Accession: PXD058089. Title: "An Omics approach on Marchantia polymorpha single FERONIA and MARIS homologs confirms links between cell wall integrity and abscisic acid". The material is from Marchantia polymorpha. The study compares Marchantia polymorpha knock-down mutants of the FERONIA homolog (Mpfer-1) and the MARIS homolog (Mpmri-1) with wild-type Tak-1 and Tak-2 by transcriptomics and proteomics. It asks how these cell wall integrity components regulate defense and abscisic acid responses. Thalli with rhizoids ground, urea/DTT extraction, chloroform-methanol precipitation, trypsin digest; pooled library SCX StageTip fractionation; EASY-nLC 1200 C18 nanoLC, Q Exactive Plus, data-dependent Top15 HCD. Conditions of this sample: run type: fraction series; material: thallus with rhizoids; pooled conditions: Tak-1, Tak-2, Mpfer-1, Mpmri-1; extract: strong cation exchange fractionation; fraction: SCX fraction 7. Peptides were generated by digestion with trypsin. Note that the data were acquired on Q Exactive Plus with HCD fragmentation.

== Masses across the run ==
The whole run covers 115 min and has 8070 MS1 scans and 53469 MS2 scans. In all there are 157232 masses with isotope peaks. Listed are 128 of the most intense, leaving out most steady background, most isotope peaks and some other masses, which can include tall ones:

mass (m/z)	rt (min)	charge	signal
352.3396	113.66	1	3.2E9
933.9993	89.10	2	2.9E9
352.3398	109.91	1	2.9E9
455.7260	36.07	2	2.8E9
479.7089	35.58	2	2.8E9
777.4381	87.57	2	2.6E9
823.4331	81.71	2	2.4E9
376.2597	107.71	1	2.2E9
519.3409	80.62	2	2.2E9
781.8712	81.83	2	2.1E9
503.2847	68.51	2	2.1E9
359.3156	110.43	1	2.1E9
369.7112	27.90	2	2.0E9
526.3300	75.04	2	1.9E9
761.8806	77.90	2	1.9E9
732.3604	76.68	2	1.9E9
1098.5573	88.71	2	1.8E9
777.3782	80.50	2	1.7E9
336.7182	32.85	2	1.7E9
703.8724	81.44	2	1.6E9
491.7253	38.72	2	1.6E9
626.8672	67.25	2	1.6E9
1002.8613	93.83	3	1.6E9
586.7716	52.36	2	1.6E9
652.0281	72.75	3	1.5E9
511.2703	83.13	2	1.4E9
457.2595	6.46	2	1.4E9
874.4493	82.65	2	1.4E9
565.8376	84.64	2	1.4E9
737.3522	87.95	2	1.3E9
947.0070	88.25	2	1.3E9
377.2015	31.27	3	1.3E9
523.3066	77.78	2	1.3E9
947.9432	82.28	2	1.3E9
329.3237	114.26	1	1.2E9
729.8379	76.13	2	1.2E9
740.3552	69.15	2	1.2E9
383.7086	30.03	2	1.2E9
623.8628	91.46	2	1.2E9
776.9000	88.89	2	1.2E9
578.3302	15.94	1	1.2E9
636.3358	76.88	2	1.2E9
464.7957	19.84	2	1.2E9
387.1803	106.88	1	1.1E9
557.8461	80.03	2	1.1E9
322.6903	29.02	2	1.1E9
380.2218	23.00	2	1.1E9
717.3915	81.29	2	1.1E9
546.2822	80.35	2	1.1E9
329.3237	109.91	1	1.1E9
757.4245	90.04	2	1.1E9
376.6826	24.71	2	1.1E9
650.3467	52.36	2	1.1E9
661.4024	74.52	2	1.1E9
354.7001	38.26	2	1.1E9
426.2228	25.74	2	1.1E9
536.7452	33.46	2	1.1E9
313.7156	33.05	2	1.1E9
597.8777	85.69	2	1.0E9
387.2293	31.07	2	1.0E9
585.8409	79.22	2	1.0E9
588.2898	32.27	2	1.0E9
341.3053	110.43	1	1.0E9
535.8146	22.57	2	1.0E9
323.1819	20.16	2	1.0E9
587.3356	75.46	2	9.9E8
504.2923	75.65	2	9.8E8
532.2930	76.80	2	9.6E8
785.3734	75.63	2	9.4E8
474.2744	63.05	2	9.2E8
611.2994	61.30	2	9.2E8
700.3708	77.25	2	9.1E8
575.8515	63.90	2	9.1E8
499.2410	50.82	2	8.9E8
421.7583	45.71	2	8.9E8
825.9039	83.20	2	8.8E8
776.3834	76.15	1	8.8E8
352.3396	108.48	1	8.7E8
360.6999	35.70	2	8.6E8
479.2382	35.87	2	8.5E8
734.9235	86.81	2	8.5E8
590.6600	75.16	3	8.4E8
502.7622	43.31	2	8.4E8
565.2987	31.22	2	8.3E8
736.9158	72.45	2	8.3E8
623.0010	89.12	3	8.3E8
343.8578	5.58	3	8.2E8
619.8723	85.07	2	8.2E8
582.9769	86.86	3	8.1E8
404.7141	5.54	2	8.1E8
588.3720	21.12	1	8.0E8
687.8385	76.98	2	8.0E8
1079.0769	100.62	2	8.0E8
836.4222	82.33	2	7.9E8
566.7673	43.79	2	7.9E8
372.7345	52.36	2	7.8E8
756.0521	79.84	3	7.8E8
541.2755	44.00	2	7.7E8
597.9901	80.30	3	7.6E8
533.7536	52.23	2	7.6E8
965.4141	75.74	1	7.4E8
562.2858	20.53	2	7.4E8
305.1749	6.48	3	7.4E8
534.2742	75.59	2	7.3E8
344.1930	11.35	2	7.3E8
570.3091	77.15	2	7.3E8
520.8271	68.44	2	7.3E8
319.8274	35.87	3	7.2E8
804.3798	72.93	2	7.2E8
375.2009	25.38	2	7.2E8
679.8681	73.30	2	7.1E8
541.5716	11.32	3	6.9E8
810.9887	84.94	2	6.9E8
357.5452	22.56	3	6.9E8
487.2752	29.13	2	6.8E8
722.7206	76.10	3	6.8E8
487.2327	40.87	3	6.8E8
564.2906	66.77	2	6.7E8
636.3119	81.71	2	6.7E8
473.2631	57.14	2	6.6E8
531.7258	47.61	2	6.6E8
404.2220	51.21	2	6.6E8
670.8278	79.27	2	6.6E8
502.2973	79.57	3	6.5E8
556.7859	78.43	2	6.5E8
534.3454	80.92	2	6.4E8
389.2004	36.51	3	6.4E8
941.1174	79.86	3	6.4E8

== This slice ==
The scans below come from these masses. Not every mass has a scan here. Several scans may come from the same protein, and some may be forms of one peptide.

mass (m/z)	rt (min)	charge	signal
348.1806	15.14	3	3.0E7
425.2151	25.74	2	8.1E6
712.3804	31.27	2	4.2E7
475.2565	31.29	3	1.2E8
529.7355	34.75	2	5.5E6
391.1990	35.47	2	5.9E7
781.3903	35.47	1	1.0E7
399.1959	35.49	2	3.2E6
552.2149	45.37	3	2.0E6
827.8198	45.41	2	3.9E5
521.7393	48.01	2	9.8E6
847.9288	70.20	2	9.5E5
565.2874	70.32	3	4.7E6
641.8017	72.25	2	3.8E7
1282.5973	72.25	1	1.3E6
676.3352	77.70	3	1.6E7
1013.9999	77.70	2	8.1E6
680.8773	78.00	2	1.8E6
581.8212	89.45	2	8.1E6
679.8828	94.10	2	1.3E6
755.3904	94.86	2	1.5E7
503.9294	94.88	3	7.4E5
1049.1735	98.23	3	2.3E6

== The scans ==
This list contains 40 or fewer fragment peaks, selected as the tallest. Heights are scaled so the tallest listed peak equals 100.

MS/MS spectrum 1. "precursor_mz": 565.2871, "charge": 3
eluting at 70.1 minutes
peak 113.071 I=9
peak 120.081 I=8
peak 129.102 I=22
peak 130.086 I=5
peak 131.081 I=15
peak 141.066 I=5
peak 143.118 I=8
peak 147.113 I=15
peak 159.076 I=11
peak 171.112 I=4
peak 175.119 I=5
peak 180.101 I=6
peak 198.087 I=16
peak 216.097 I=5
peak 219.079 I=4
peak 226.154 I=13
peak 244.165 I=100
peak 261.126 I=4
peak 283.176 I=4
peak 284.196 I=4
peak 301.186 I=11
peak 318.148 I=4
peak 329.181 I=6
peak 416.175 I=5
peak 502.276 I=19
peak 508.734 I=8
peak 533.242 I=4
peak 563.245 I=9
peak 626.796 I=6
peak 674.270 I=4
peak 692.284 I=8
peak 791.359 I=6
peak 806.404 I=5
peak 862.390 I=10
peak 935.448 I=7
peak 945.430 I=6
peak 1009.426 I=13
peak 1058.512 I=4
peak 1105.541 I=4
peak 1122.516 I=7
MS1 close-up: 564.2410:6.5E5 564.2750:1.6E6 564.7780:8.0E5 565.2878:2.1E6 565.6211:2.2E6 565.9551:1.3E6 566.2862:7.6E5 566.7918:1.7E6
Interpreted peaks:
- 147.113: y1 +K
- 244.165: y2 +P
- 180.101: y3(2+) +D
- 806.404: y7
- 935.448: y8 +E
- 1105.541: y10 +AV
- 626.796: y11(2+) +M[Oxidation]
- 159.076: b2 +GT
- 216.097: b3 +G
- 329.181: b4 +L
- 129.102: y1-18
- 130.086: y1-17
- 226.154: y2-18
- 141.066: b2-18
- 198.087: b3-18
- 131.081: a2
- 301.186: a4
- 143.118: internal GL-28
- 171.112: internal GL
- 219.079: internal M[Oxidation]A
- 261.126: internal IM[Oxidation]
- 284.196: internal GLI
- 318.148: internal M[Oxidation]AV
- 416.175: internal GDKD
- 120.081: F immonium
Likeliest peptide: GTGLIM[Oxidation]AVEFGDKDPK
Reliability: 99%

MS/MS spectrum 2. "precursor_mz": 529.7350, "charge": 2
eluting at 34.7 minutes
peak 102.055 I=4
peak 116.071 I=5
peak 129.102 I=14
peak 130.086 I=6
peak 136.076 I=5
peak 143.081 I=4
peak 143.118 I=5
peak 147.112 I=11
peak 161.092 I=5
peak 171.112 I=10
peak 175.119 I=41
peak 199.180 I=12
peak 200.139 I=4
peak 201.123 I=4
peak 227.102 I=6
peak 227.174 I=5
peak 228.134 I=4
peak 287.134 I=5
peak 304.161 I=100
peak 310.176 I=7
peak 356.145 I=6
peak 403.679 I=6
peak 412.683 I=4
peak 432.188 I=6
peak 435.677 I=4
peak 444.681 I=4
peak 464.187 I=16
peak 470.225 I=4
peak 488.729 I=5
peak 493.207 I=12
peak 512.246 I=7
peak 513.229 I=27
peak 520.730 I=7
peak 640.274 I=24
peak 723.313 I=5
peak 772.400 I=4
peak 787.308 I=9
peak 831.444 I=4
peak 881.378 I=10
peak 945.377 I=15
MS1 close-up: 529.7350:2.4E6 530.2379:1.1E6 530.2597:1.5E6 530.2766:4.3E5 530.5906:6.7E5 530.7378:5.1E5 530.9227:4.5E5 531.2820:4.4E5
Interpreted peaks:
- 147.112: y1 +K
- 493.207: y4 +GC[Carbamidomethyl]E
- 640.274: y5 +F
- 787.308: y6 +M[Oxidation]
- 444.681: y7(2+) +T
- 945.377: y8 +G
- 171.112: b2 +LG
- 129.102: y1-18
- 130.086: y1-17
- 723.313: y6-64
- 412.683: y7-64(2+)
- 435.677: y7-18(2+)
- 881.378: y8-64
- 464.187: y8-18(2+)
- 143.118: a2
- 520.730: parent-18(2+)
- 102.055: E immonium
Likeliest peptide: LGTM[Oxidation]FGC[Carbamidomethyl]EK
Reliability: 99%

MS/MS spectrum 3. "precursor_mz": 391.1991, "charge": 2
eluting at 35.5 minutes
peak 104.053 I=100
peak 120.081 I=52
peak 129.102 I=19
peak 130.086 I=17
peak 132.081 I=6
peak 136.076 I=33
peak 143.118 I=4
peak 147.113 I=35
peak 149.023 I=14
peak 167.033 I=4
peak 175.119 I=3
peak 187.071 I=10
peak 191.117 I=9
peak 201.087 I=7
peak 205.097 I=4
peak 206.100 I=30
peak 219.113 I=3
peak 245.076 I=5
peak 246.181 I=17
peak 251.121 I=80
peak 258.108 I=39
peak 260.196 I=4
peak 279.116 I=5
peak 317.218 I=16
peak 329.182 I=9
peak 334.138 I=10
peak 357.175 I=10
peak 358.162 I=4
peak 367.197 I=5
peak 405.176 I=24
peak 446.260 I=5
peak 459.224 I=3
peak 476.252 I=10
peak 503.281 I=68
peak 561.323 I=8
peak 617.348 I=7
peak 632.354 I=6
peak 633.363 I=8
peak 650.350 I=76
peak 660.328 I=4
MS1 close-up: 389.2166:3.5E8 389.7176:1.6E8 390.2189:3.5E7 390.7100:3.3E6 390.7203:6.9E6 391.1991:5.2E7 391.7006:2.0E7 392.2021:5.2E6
Interpreted peaks:
- 147.113: y1 +K
- 246.181: y2 +V
- 317.218: y3 +A
- 446.260: y4 +E
- 503.281: y5 +G
- 650.350: y6 +F
- 279.116: b2 +MF
- 129.102: y1-18
- 130.086: y1-17
- 251.121: a2
- 187.071: internal GE
- 201.087: internal EA
- 205.097: internal FG
- 258.108: internal GEA
- 334.138: internal FGE
- 357.175: internal GEAV
- 405.176: internal FGEA
- 104.053: M immonium
- 120.081: F immonium
Likeliest peptide: MFGEAVK
Reliability: 99%

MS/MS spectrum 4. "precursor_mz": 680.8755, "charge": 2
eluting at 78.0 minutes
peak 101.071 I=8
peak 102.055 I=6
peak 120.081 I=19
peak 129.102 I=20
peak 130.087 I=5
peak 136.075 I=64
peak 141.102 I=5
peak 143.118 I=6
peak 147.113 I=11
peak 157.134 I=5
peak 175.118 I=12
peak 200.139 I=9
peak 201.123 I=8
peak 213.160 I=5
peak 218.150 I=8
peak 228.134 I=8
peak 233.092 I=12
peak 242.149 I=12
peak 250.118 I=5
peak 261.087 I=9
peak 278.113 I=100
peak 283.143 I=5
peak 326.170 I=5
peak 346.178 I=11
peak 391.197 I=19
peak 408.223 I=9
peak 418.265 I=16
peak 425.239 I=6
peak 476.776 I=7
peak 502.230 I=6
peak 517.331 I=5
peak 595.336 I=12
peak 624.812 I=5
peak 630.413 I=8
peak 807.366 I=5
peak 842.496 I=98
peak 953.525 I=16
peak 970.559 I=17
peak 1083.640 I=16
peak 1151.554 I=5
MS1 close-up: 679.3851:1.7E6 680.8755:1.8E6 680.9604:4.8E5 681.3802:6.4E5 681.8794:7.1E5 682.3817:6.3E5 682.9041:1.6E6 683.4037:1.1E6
Interpreted peaks:
- 147.113: y1 +K
- 218.150: y2 +A
- 418.265: y4 +SI
- 517.331: y5 +V
- 630.413: y6 +L
- 842.496: y8 +PD
- 970.559: y9 +Q
- 1083.640: y10 +I
- 278.113: b2 +YN
- 391.197: b3 +I
- 129.102: y1-18
- 130.087: y1-17
- 200.139: y2-18
- 201.123: y2-17
- 953.525: y9-17
- 476.776: y9-18(2+)
- 261.087: b2-17
- 502.230: b4-17
- 250.118: a2
- 213.160: internal LV
- 228.134: internal NI
- 242.149: internal IQ
- 326.170: internal PDL
- 425.239: internal PDLV
- 101.071: Q immonium
- 136.075: Y immonium
Likeliest peptide: YNIQPDLVSIAK
Reliability: 99%

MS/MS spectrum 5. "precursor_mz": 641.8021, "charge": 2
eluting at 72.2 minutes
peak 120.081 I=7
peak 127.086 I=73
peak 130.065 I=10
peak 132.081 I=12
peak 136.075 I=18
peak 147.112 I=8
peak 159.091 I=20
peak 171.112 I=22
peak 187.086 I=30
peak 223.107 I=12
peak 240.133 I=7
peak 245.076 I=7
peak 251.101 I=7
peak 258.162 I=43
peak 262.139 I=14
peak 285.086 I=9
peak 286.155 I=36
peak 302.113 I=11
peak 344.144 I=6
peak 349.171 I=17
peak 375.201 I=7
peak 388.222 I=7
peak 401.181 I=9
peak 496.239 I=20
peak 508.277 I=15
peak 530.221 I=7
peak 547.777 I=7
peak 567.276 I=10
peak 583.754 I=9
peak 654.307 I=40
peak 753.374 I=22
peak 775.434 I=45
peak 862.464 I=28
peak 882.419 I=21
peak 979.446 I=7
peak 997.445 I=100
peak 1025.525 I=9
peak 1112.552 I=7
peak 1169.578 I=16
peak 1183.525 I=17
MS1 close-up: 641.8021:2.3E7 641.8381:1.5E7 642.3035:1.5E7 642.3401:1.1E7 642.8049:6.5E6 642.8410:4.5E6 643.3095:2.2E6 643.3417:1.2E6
Interpreted peaks:
- 147.112: y1 +K
- 262.139: y2 +D
- 349.171: y3 +S
- 496.239: y4 +F
- 567.276: y5 +A
- 654.307: y6 +S
- 753.374: y7 +V
- 882.419: y8 +E
- 997.445: y9 +D
- 1183.525: y10 +W
- 286.155: b2 +VW
- 401.181: b3 +D
- 530.221: b4 +E
- 583.754: y10-17(2+)
- 258.162: a2
- 245.076: internal DE
- 302.113: internal WD
- 344.144: internal DEV
- 120.081: F immonium
- 159.091: W immonium
Likeliest peptide: VWDEVSAFSDK
Reliability: 99%

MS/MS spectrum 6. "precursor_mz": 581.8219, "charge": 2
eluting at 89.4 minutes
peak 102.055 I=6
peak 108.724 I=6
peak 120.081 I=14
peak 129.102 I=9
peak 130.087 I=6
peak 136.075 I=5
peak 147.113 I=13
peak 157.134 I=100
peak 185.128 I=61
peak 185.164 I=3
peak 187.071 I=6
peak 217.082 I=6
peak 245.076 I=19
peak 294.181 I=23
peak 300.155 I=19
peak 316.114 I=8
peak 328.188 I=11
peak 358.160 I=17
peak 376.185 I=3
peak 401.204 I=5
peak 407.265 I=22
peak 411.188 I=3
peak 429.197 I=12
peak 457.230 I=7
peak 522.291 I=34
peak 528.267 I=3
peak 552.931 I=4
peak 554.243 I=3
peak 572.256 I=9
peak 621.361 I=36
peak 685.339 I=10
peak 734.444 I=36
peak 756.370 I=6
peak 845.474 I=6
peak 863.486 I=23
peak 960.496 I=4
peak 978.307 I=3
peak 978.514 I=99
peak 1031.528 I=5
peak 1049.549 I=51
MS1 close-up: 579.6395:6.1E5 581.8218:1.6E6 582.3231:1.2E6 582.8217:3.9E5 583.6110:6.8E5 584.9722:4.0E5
Interpreted peaks:
- 147.113: y1 +K
- 294.181: y2 +F
- 407.265: y3 +L
- 522.291: y4 +D
- 621.361: y5 +V
- 734.444: y6 +L
- 863.486: y7 +E
- 978.514: y8 +D
- 1049.549: y9 +A
- 185.128: b2 +LA
- 300.155: b3 +D
- 429.197: b4 +E
- 756.370: b7 +LVD
- 129.102: y1-18
- 130.087: y1-17
- 845.474: y7-18
- 960.496: y8-18
- 411.188: b4-18
- 157.134: a2
- 401.204: a4
- 187.071: internal AD
- 217.082: internal DE-28
- 245.076: internal DE
- 316.114: internal ADE
- 328.188: internal LVD
- 358.160: internal DEL
- 376.185: internal DLF
- 457.230: internal DELV
- 102.055: E immonium
- 120.081: F immonium
Likeliest peptide: LADELVDLFK
Reliability: 99%

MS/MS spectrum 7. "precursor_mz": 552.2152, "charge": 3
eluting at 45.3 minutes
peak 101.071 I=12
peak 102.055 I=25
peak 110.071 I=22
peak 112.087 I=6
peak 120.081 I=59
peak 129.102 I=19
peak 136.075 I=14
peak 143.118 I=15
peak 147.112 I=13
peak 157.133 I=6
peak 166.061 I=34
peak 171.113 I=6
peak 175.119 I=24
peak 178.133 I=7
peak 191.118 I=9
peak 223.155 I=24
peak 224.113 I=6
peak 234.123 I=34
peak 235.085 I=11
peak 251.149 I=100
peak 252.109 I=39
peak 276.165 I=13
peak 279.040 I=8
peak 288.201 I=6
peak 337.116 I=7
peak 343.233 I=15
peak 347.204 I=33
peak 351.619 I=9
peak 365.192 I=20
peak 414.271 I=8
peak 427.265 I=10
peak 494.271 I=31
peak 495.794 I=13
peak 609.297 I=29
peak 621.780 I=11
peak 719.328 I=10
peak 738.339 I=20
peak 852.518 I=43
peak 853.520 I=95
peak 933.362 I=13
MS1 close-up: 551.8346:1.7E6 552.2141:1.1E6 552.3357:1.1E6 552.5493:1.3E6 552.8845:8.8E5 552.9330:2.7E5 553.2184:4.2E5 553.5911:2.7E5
Interpreted peaks:
- 175.119: y1 +R
- 276.165: y2 +T
- 347.204: y3 +A
- 494.271: y4 +F
- 609.297: y5 +D
- 738.339: y6 +E
- 252.109: b2 +NH
- 365.192: b3 +L
- 235.085: b2-17
- 224.113: a2
- 102.055: E immonium
- 110.071: H immonium
- 112.087: R-17 immonium
- 120.081: F immonium
Likeliest peptide: NHLPGESEEDFATR with an iron(III) ion in place of three protons (+52.911 Da); the site is not settled
Reliability: 90%

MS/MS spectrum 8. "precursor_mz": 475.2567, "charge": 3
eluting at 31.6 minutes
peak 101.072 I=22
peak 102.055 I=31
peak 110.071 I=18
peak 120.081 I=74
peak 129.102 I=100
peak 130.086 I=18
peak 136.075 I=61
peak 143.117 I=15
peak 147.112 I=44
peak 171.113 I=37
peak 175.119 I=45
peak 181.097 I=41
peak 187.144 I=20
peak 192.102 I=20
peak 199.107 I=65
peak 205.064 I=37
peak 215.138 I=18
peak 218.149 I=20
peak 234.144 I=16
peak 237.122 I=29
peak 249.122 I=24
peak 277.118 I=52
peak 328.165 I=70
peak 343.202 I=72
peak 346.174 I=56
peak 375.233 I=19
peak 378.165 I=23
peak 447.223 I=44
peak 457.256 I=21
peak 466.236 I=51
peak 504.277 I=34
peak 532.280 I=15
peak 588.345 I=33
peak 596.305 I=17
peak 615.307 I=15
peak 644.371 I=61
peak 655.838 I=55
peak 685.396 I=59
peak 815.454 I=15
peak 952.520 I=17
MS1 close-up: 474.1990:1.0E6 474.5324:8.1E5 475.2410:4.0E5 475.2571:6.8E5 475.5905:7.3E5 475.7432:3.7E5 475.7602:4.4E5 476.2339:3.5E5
Interpreted peaks:
- 147.112: y1 +K
- 218.149: y2 +A
- 815.454: y7
- 952.520: y8 +H
- 655.838: y11(2+) +TEQ
- 215.138: b2 +IT
- 129.102: y1-18
- 130.086: y1-17
- 532.280: y9-17(2+)
- 596.305: y10-18(2+)
- 346.174: b6-17(2+)
- 187.144: a2
- 101.072: Q immonium
- 102.055: E immonium
- 110.071: H immonium
Likeliest peptide: ITEQHVQELQAK
Reliability: 99%

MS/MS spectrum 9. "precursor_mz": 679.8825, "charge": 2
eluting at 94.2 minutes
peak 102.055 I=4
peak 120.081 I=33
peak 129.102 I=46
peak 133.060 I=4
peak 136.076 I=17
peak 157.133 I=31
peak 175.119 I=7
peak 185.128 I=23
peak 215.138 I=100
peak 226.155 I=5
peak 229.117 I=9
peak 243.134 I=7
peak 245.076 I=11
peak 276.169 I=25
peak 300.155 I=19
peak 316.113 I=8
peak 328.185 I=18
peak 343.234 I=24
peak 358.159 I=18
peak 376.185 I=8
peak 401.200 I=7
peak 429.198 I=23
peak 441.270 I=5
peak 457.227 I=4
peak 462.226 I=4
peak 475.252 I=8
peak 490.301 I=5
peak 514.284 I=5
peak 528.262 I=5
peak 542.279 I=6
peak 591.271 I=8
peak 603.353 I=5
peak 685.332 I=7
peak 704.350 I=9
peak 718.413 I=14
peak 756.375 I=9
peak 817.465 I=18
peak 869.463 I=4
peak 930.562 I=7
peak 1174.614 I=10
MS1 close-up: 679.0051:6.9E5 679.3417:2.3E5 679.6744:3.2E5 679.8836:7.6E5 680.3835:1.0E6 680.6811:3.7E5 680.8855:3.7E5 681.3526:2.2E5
Against scan 6, this peptide measures about 196.12 Da heavier. Recurring here: that scan's b2, b3, b4 and b7. Moved by the same mass: scan 6's y1 to 343.234 (y3 here), y2 to 490.301 (y4 here), y4 to 718.413 (y6 here), y6 to 930.562 (y8 here).
Interpreted peaks:
- 215.138: y2 +PV
- 343.234: y3 +K
- 490.301: y4 +F
- 718.413: y6 +DL
- 930.562: y8 +LV
- 185.128: b2 +LA
- 300.155: b3 +D
- 429.198: b4 +E
- 542.279: b5 +L
- 756.375: b7 +VD
- 869.463: b8 +L
- 157.133: a2
- 401.200: a4
- 514.284: a5
- 226.155: internal KP
- 229.117: internal DL
- 243.134: internal EL
- 245.076: internal DE
- 276.169: internal FK
- 316.113: internal ADE
- 328.185: internal LVD
- 358.159: internal DEL
- 376.185: internal DLF
- 441.270: internal LVDL
- 457.227: internal DELV
- 475.252: internal VDLF
- 102.055: E immonium
- 120.081: F immonium
Likeliest peptide: LADELVDLFKPV
Reliability: 99%

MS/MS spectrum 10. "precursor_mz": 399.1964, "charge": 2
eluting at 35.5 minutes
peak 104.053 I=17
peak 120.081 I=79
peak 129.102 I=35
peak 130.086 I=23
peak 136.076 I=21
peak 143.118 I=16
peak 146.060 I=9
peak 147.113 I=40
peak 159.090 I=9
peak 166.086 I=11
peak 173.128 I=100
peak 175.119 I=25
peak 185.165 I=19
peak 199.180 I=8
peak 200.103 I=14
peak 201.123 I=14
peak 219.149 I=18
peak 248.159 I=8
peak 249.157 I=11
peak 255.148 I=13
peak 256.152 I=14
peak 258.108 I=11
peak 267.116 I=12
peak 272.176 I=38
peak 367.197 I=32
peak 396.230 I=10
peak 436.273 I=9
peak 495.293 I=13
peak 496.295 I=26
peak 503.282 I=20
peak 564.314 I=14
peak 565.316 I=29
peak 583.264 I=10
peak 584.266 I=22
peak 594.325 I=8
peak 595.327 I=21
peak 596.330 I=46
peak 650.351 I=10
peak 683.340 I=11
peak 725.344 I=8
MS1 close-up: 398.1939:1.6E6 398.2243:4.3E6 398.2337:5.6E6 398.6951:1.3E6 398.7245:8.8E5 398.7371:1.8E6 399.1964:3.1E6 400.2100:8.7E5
Against scan 3, this peptide measures about 15.99 Da heavier. Recurring here: that scan's y1, y5 and y6.
Interpreted peaks:
- 147.113: y1 +K
- 503.282: y5
- 650.351: y6 +F
- 129.102: y1-18
- 130.086: y1-17
- 267.116: a2
- 367.197: parent-64(2+)
- 258.108: internal GEA
- 104.053: M immonium
- 120.081: F immonium
Likeliest peptide: M[Oxidation]FGEAVK
Reliability: 98%

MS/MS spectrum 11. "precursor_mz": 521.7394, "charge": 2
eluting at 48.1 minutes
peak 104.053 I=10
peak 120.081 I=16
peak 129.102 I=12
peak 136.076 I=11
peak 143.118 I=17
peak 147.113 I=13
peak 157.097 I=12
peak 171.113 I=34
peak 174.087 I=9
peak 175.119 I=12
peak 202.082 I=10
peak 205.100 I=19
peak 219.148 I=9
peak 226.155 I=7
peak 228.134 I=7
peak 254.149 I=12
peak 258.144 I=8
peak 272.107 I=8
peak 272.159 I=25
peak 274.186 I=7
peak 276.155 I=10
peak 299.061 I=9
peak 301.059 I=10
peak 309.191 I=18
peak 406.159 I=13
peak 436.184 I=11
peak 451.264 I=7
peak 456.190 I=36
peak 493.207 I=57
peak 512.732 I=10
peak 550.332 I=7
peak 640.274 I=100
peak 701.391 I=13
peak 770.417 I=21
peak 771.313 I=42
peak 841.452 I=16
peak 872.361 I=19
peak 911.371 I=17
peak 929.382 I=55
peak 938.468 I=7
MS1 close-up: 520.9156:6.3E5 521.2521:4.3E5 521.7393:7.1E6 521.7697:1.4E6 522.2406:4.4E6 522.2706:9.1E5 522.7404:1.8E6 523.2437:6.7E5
Relative to scan 2, the neutral mass is about 15.99 Da lighter. The peaks in common include that scan's b2, y1, y4 and y5. Shifted by that mass: scan 2's y6 to 771.313, y8 to 929.382.
Interpreted peaks:
- 147.113: y1 +K
- 276.155: y2 +E
- 436.184: y3 +C[Carbamidomethyl]
- 493.207: y4 +G
- 640.274: y5 +F
- 771.313: y6 +M
- 872.361: y7 +T
- 929.382: y8 +G
- 171.113: b2 +LG
- 272.159: b3 +T
- 129.102: y1-18
- 258.144: y2-18
- 911.371: y8-18
- 456.190: y8-18(2+)
- 254.149: b3-18
- 143.118: a2
- 512.732: parent-18(2+)
- 104.053: M immonium
- 120.081: F immonium
Likeliest peptide: LGTMFGC[Carbamidomethyl]EK
Reliability: 99%

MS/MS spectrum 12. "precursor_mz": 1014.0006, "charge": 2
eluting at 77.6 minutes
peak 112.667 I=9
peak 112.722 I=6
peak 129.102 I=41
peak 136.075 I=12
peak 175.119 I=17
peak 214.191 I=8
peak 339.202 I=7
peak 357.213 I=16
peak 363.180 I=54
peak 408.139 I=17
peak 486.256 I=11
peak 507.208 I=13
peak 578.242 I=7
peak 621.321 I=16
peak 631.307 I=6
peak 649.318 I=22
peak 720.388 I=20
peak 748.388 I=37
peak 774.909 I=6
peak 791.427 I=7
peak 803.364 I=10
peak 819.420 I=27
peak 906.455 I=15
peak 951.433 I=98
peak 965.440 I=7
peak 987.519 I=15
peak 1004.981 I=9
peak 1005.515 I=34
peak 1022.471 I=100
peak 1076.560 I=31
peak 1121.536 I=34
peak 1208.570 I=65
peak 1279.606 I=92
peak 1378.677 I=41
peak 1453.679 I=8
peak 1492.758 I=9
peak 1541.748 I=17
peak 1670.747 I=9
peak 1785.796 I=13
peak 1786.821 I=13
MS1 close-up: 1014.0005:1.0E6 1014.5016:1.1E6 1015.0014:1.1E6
Interpreted peaks:
- 175.119: y1 +R
- 363.180: y3 +GM
- 951.433: y8
- 1022.471: y9 +A
- 1121.536: y10 +V
- 1208.570: y11 +S
- 1279.606: y12 +A
- 1378.677: y13 +V
- 1541.748: y14 +Y
- 1785.796: y16 +DE
- 357.213: b3 +KID
- 486.256: b4 +E
- 649.318: b5 +Y
- 748.388: b6 +V
- 819.420: b7 +A
- 906.455: b8 +S
- 1005.515: b9 +V
- 1076.560: b10 +A
- 339.202: b3-18
- 631.307: b5-18
- 987.519: b9-18
- 214.191: a2
- 621.321: a5
- 720.388: a6
- 791.427: a7
- 408.139: internal DEY
- 507.208: internal DEYV
- 136.075: Y immonium
Likeliest peptide: KIDEYVASVAPTFQDGMR
Reliability: 99%

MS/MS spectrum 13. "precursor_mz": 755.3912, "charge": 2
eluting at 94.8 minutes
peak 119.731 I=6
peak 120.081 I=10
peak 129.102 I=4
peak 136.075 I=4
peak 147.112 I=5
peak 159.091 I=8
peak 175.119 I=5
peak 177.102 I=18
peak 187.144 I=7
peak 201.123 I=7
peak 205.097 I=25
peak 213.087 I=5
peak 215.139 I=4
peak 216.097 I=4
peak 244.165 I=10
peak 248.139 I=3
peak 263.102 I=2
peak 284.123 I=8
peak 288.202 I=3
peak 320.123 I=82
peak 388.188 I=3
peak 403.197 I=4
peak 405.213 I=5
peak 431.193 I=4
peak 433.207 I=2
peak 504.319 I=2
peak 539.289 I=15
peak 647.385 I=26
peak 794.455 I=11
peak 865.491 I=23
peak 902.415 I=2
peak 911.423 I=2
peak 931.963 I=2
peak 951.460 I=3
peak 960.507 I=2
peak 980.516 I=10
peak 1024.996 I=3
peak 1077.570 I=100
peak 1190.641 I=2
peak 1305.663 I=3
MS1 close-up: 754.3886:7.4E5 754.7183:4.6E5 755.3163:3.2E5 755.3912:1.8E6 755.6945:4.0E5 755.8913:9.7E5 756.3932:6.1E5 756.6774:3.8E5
Interpreted peaks:
- 175.119: y1 +R
- 288.202: y2 +L
- 647.385: y5 +PYV
- 794.455: y6 +F
- 865.491: y7 +A
- 980.516: y8 +D
- 1077.570: y9 +P
- 539.289: y9(2+)
- 205.097: b2 +GF
- 320.123: b3 +D
- 433.207: b4 +L
- 177.102: a2
- 405.213: a4
- 213.087: internal PD
- 263.102: internal FD
- 284.123: internal PDA
- 431.193: internal PDAF
- 120.081: F immonium
- 136.075: Y immonium
Likeliest peptide: GFDLPDAFPYVLR
Reliability: 99%

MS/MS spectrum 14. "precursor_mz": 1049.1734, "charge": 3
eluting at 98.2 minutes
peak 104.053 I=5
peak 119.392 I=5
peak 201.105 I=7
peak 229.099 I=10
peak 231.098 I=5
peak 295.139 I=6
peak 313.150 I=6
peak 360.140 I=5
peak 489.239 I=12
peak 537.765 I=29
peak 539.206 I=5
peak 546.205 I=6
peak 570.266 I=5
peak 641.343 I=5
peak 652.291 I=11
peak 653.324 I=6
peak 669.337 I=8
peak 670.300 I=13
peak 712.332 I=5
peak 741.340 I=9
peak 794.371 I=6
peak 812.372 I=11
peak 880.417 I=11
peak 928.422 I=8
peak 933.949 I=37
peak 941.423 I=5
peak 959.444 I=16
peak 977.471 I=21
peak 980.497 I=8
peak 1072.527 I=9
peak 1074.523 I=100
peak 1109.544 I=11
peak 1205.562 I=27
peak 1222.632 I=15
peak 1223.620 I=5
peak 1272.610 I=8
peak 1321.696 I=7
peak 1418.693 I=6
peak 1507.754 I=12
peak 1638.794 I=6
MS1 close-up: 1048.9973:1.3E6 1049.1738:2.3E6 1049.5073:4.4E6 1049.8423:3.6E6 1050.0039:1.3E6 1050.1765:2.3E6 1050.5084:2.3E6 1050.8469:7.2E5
Interpreted peaks:
- 712.332: y5
- 880.417: y7 +PA
- 977.471: y8 +P
- 489.239: y8(2+)
- 1074.523: y9 +P
- 537.765: y9(2+)
- 1205.562: y10 +M
- 670.300: b6
- 741.340: b7 +A
- 812.372: b8 +A
- 959.444: b9 +F
- 1072.527: b10 +I
- 1272.610: b12 +AE
- 539.206: b5-18
- 652.291: b6-18
- 794.371: b8-18
- 1638.794: b16-18
- 201.105: internal MP-28
- 229.099: internal MP
- 295.139: internal PNT-18
- 313.150: internal PNT
- 104.053: M immonium
Likeliest peptide: EDPNTIAAFIAEPVMGAGGVMPPPATYWDK
Reliability: 90%

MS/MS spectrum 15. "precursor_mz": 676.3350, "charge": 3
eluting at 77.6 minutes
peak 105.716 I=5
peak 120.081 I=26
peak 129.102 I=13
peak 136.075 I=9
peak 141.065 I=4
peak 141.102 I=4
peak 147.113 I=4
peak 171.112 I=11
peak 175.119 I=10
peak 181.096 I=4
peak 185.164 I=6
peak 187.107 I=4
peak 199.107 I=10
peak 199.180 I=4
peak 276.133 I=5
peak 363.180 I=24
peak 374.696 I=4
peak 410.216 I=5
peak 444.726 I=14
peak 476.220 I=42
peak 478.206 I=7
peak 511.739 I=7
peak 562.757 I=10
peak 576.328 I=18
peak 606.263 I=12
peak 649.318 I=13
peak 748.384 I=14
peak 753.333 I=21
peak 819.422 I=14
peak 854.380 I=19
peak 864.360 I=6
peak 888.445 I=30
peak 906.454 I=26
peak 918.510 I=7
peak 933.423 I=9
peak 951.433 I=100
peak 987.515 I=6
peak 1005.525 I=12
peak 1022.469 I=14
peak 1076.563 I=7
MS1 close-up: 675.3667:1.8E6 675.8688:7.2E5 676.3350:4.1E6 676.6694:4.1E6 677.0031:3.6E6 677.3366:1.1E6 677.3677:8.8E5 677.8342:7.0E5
Same neutral mass as scan 12, in a different charge state and at about the same time. Shared peaks include that scan's b7, b8, b9, b10, y1, y3, y8 and y9.
Interpreted peaks:
- 175.119: y1 +R
- 363.180: y3 +GM
- 478.206: y4 +D
- 606.263: y5 +Q
- 753.333: y6 +F
- 854.380: y7 +T
- 951.433: y8 +P
- 476.220: y8(2+)
- 1022.469: y9 +A
- 511.739: y9(2+)
- 649.318: b5
- 748.384: b6 +V
- 374.696: b6(2+)
- 819.422: b7 +A
- 410.216: b7(2+)
- 906.454: b8 +S
- 1005.525: b9 +V
- 1076.563: b10 +A
- 933.423: y8-18
- 888.445: b8-18
- 444.726: b8-18(2+)
- 987.515: b9-18
- 171.112: internal VA
- 181.096: internal PT-18
- 187.107: internal SV
- 199.107: internal PT
- 276.133: internal FQ
- 120.081: F immonium
- 136.075: Y immonium
Likeliest peptide: KIDEYVASVAPTFQDGMR
Reliability: 99%

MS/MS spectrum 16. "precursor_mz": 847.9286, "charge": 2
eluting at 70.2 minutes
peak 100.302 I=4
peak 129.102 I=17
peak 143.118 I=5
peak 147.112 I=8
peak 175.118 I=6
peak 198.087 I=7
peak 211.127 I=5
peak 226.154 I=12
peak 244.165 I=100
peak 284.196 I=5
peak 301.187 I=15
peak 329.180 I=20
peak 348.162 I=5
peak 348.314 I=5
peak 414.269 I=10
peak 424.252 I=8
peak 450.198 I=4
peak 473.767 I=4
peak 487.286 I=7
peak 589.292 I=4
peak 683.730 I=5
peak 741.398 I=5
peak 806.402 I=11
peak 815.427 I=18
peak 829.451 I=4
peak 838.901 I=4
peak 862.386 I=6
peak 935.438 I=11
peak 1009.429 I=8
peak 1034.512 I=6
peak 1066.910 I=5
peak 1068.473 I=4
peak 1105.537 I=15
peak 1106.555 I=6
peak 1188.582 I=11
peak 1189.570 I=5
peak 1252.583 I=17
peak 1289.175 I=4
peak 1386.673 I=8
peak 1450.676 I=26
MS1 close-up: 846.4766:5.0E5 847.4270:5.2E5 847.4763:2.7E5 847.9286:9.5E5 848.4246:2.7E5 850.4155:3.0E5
Interpreted peaks:
- 147.112: y1 +K
- 244.165: y2 +P
- 487.286: y4 +KD
- 806.402: y7 +FGD
- 935.438: y8 +E
- 1034.512: y9 +V
- 1105.537: y10 +A
- 1252.583: y11 +M[Oxidation]
- 329.180: b4
- 589.292: b6 +IM[Oxidation]
- 1450.676: b14
- 129.102: y1-18
- 226.154: y2-18
- 1188.582: y11-64
- 198.087: b3-18
- 424.252: b5-18
- 741.398: b8-18
- 301.187: a4
- 815.427: parent-64(2+)
- 838.901: parent-17(2+)
- 284.196: internal GLI
Likeliest peptide: GTGLIM[Oxidation]AVEFGDKDPK via the M+1 peak
Reliability: 99%

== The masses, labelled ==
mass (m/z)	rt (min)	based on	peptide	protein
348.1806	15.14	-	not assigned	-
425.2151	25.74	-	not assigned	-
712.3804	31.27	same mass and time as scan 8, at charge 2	ITEQHVQELQAK	Uncharacterized protein (A0AAF6B364)
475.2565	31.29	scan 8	ITEQHVQELQAK	Uncharacterized protein (A0AAF6B364)
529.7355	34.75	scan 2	LGTM[Oxidation]FGC[Carbamidomethyl]EK	Uncharacterized protein (A0AAF6B364)
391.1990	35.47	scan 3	MFGEAVK	Uncharacterized protein (A0AAF6B364)
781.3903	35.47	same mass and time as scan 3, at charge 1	MFGEAVK	Uncharacterized protein (A0AAF6B364)
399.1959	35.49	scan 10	M[Oxidation]FGEAVK	Uncharacterized protein (A0AAF6B364)
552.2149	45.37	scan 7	NHLPGESEEDFATR plus an iron(III) ion in place of three protons (+52.911 Da), site not determined	Uncharacterized protein (A0AAF6B364)
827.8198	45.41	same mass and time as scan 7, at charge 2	NHLPGESEEDFATR plus an iron(III) ion in place of three protons (+52.911 Da), site not determined	Uncharacterized protein (A0AAF6B364)
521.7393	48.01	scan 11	LGTMFGC[Carbamidomethyl]EK	Uncharacterized protein (A0AAF6B364)
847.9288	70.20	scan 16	GTGLIM[Oxidation]AVEFGDKDPK via the M+1 peak	Uncharacterized protein (A0AAF6B364)
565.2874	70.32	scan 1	GTGLIM[Oxidation]AVEFGDKDPK	Uncharacterized protein (A0AAF6B364)
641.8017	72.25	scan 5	VWDEVSAFSDK	Uncharacterized protein (A0AAF6B364)
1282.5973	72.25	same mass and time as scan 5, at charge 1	VWDEVSAFSDK	Uncharacterized protein (A0AAF6B364)
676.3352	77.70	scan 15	KIDEYVASVAPTFQDGMR	Uncharacterized protein (A0AAF6B364)
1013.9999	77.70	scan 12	KIDEYVASVAPTFQDGMR	Uncharacterized protein (A0AAF6B364)
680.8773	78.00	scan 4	YNIQPDLVSIAK	Uncharacterized protein (A0AAF6B364)
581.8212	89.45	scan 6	LADELVDLFK	Uncharacterized protein (A0AAF6B364)
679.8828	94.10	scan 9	LADELVDLFKPV	Uncharacterized protein (A0AAF6B364)
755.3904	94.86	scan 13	GFDLPDAFPYVLR	Uncharacterized protein (A0AAF6B364)
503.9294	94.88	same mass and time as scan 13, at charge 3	GFDLPDAFPYVLR	Uncharacterized protein (A0AAF6B364)
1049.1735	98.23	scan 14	EDPNTIAAFIAEPVMGAGGVMPPPATYWDK	Uncharacterized protein (A0AAF6B364)

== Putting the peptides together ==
- Scans 1, 2, 3, 4, 5, 6, 7, 8, 9, 10, 11, 12, 13, 14, 15 and 16: 12 peptides of Uncharacterized protein (Mp_3g21250, A0AAF6B364). These scans cover residues 165-176, 239-251, 260-273, 285-314, 338-358, 376-386, 417-434, 447-462 and 512-530 of its 531 residues.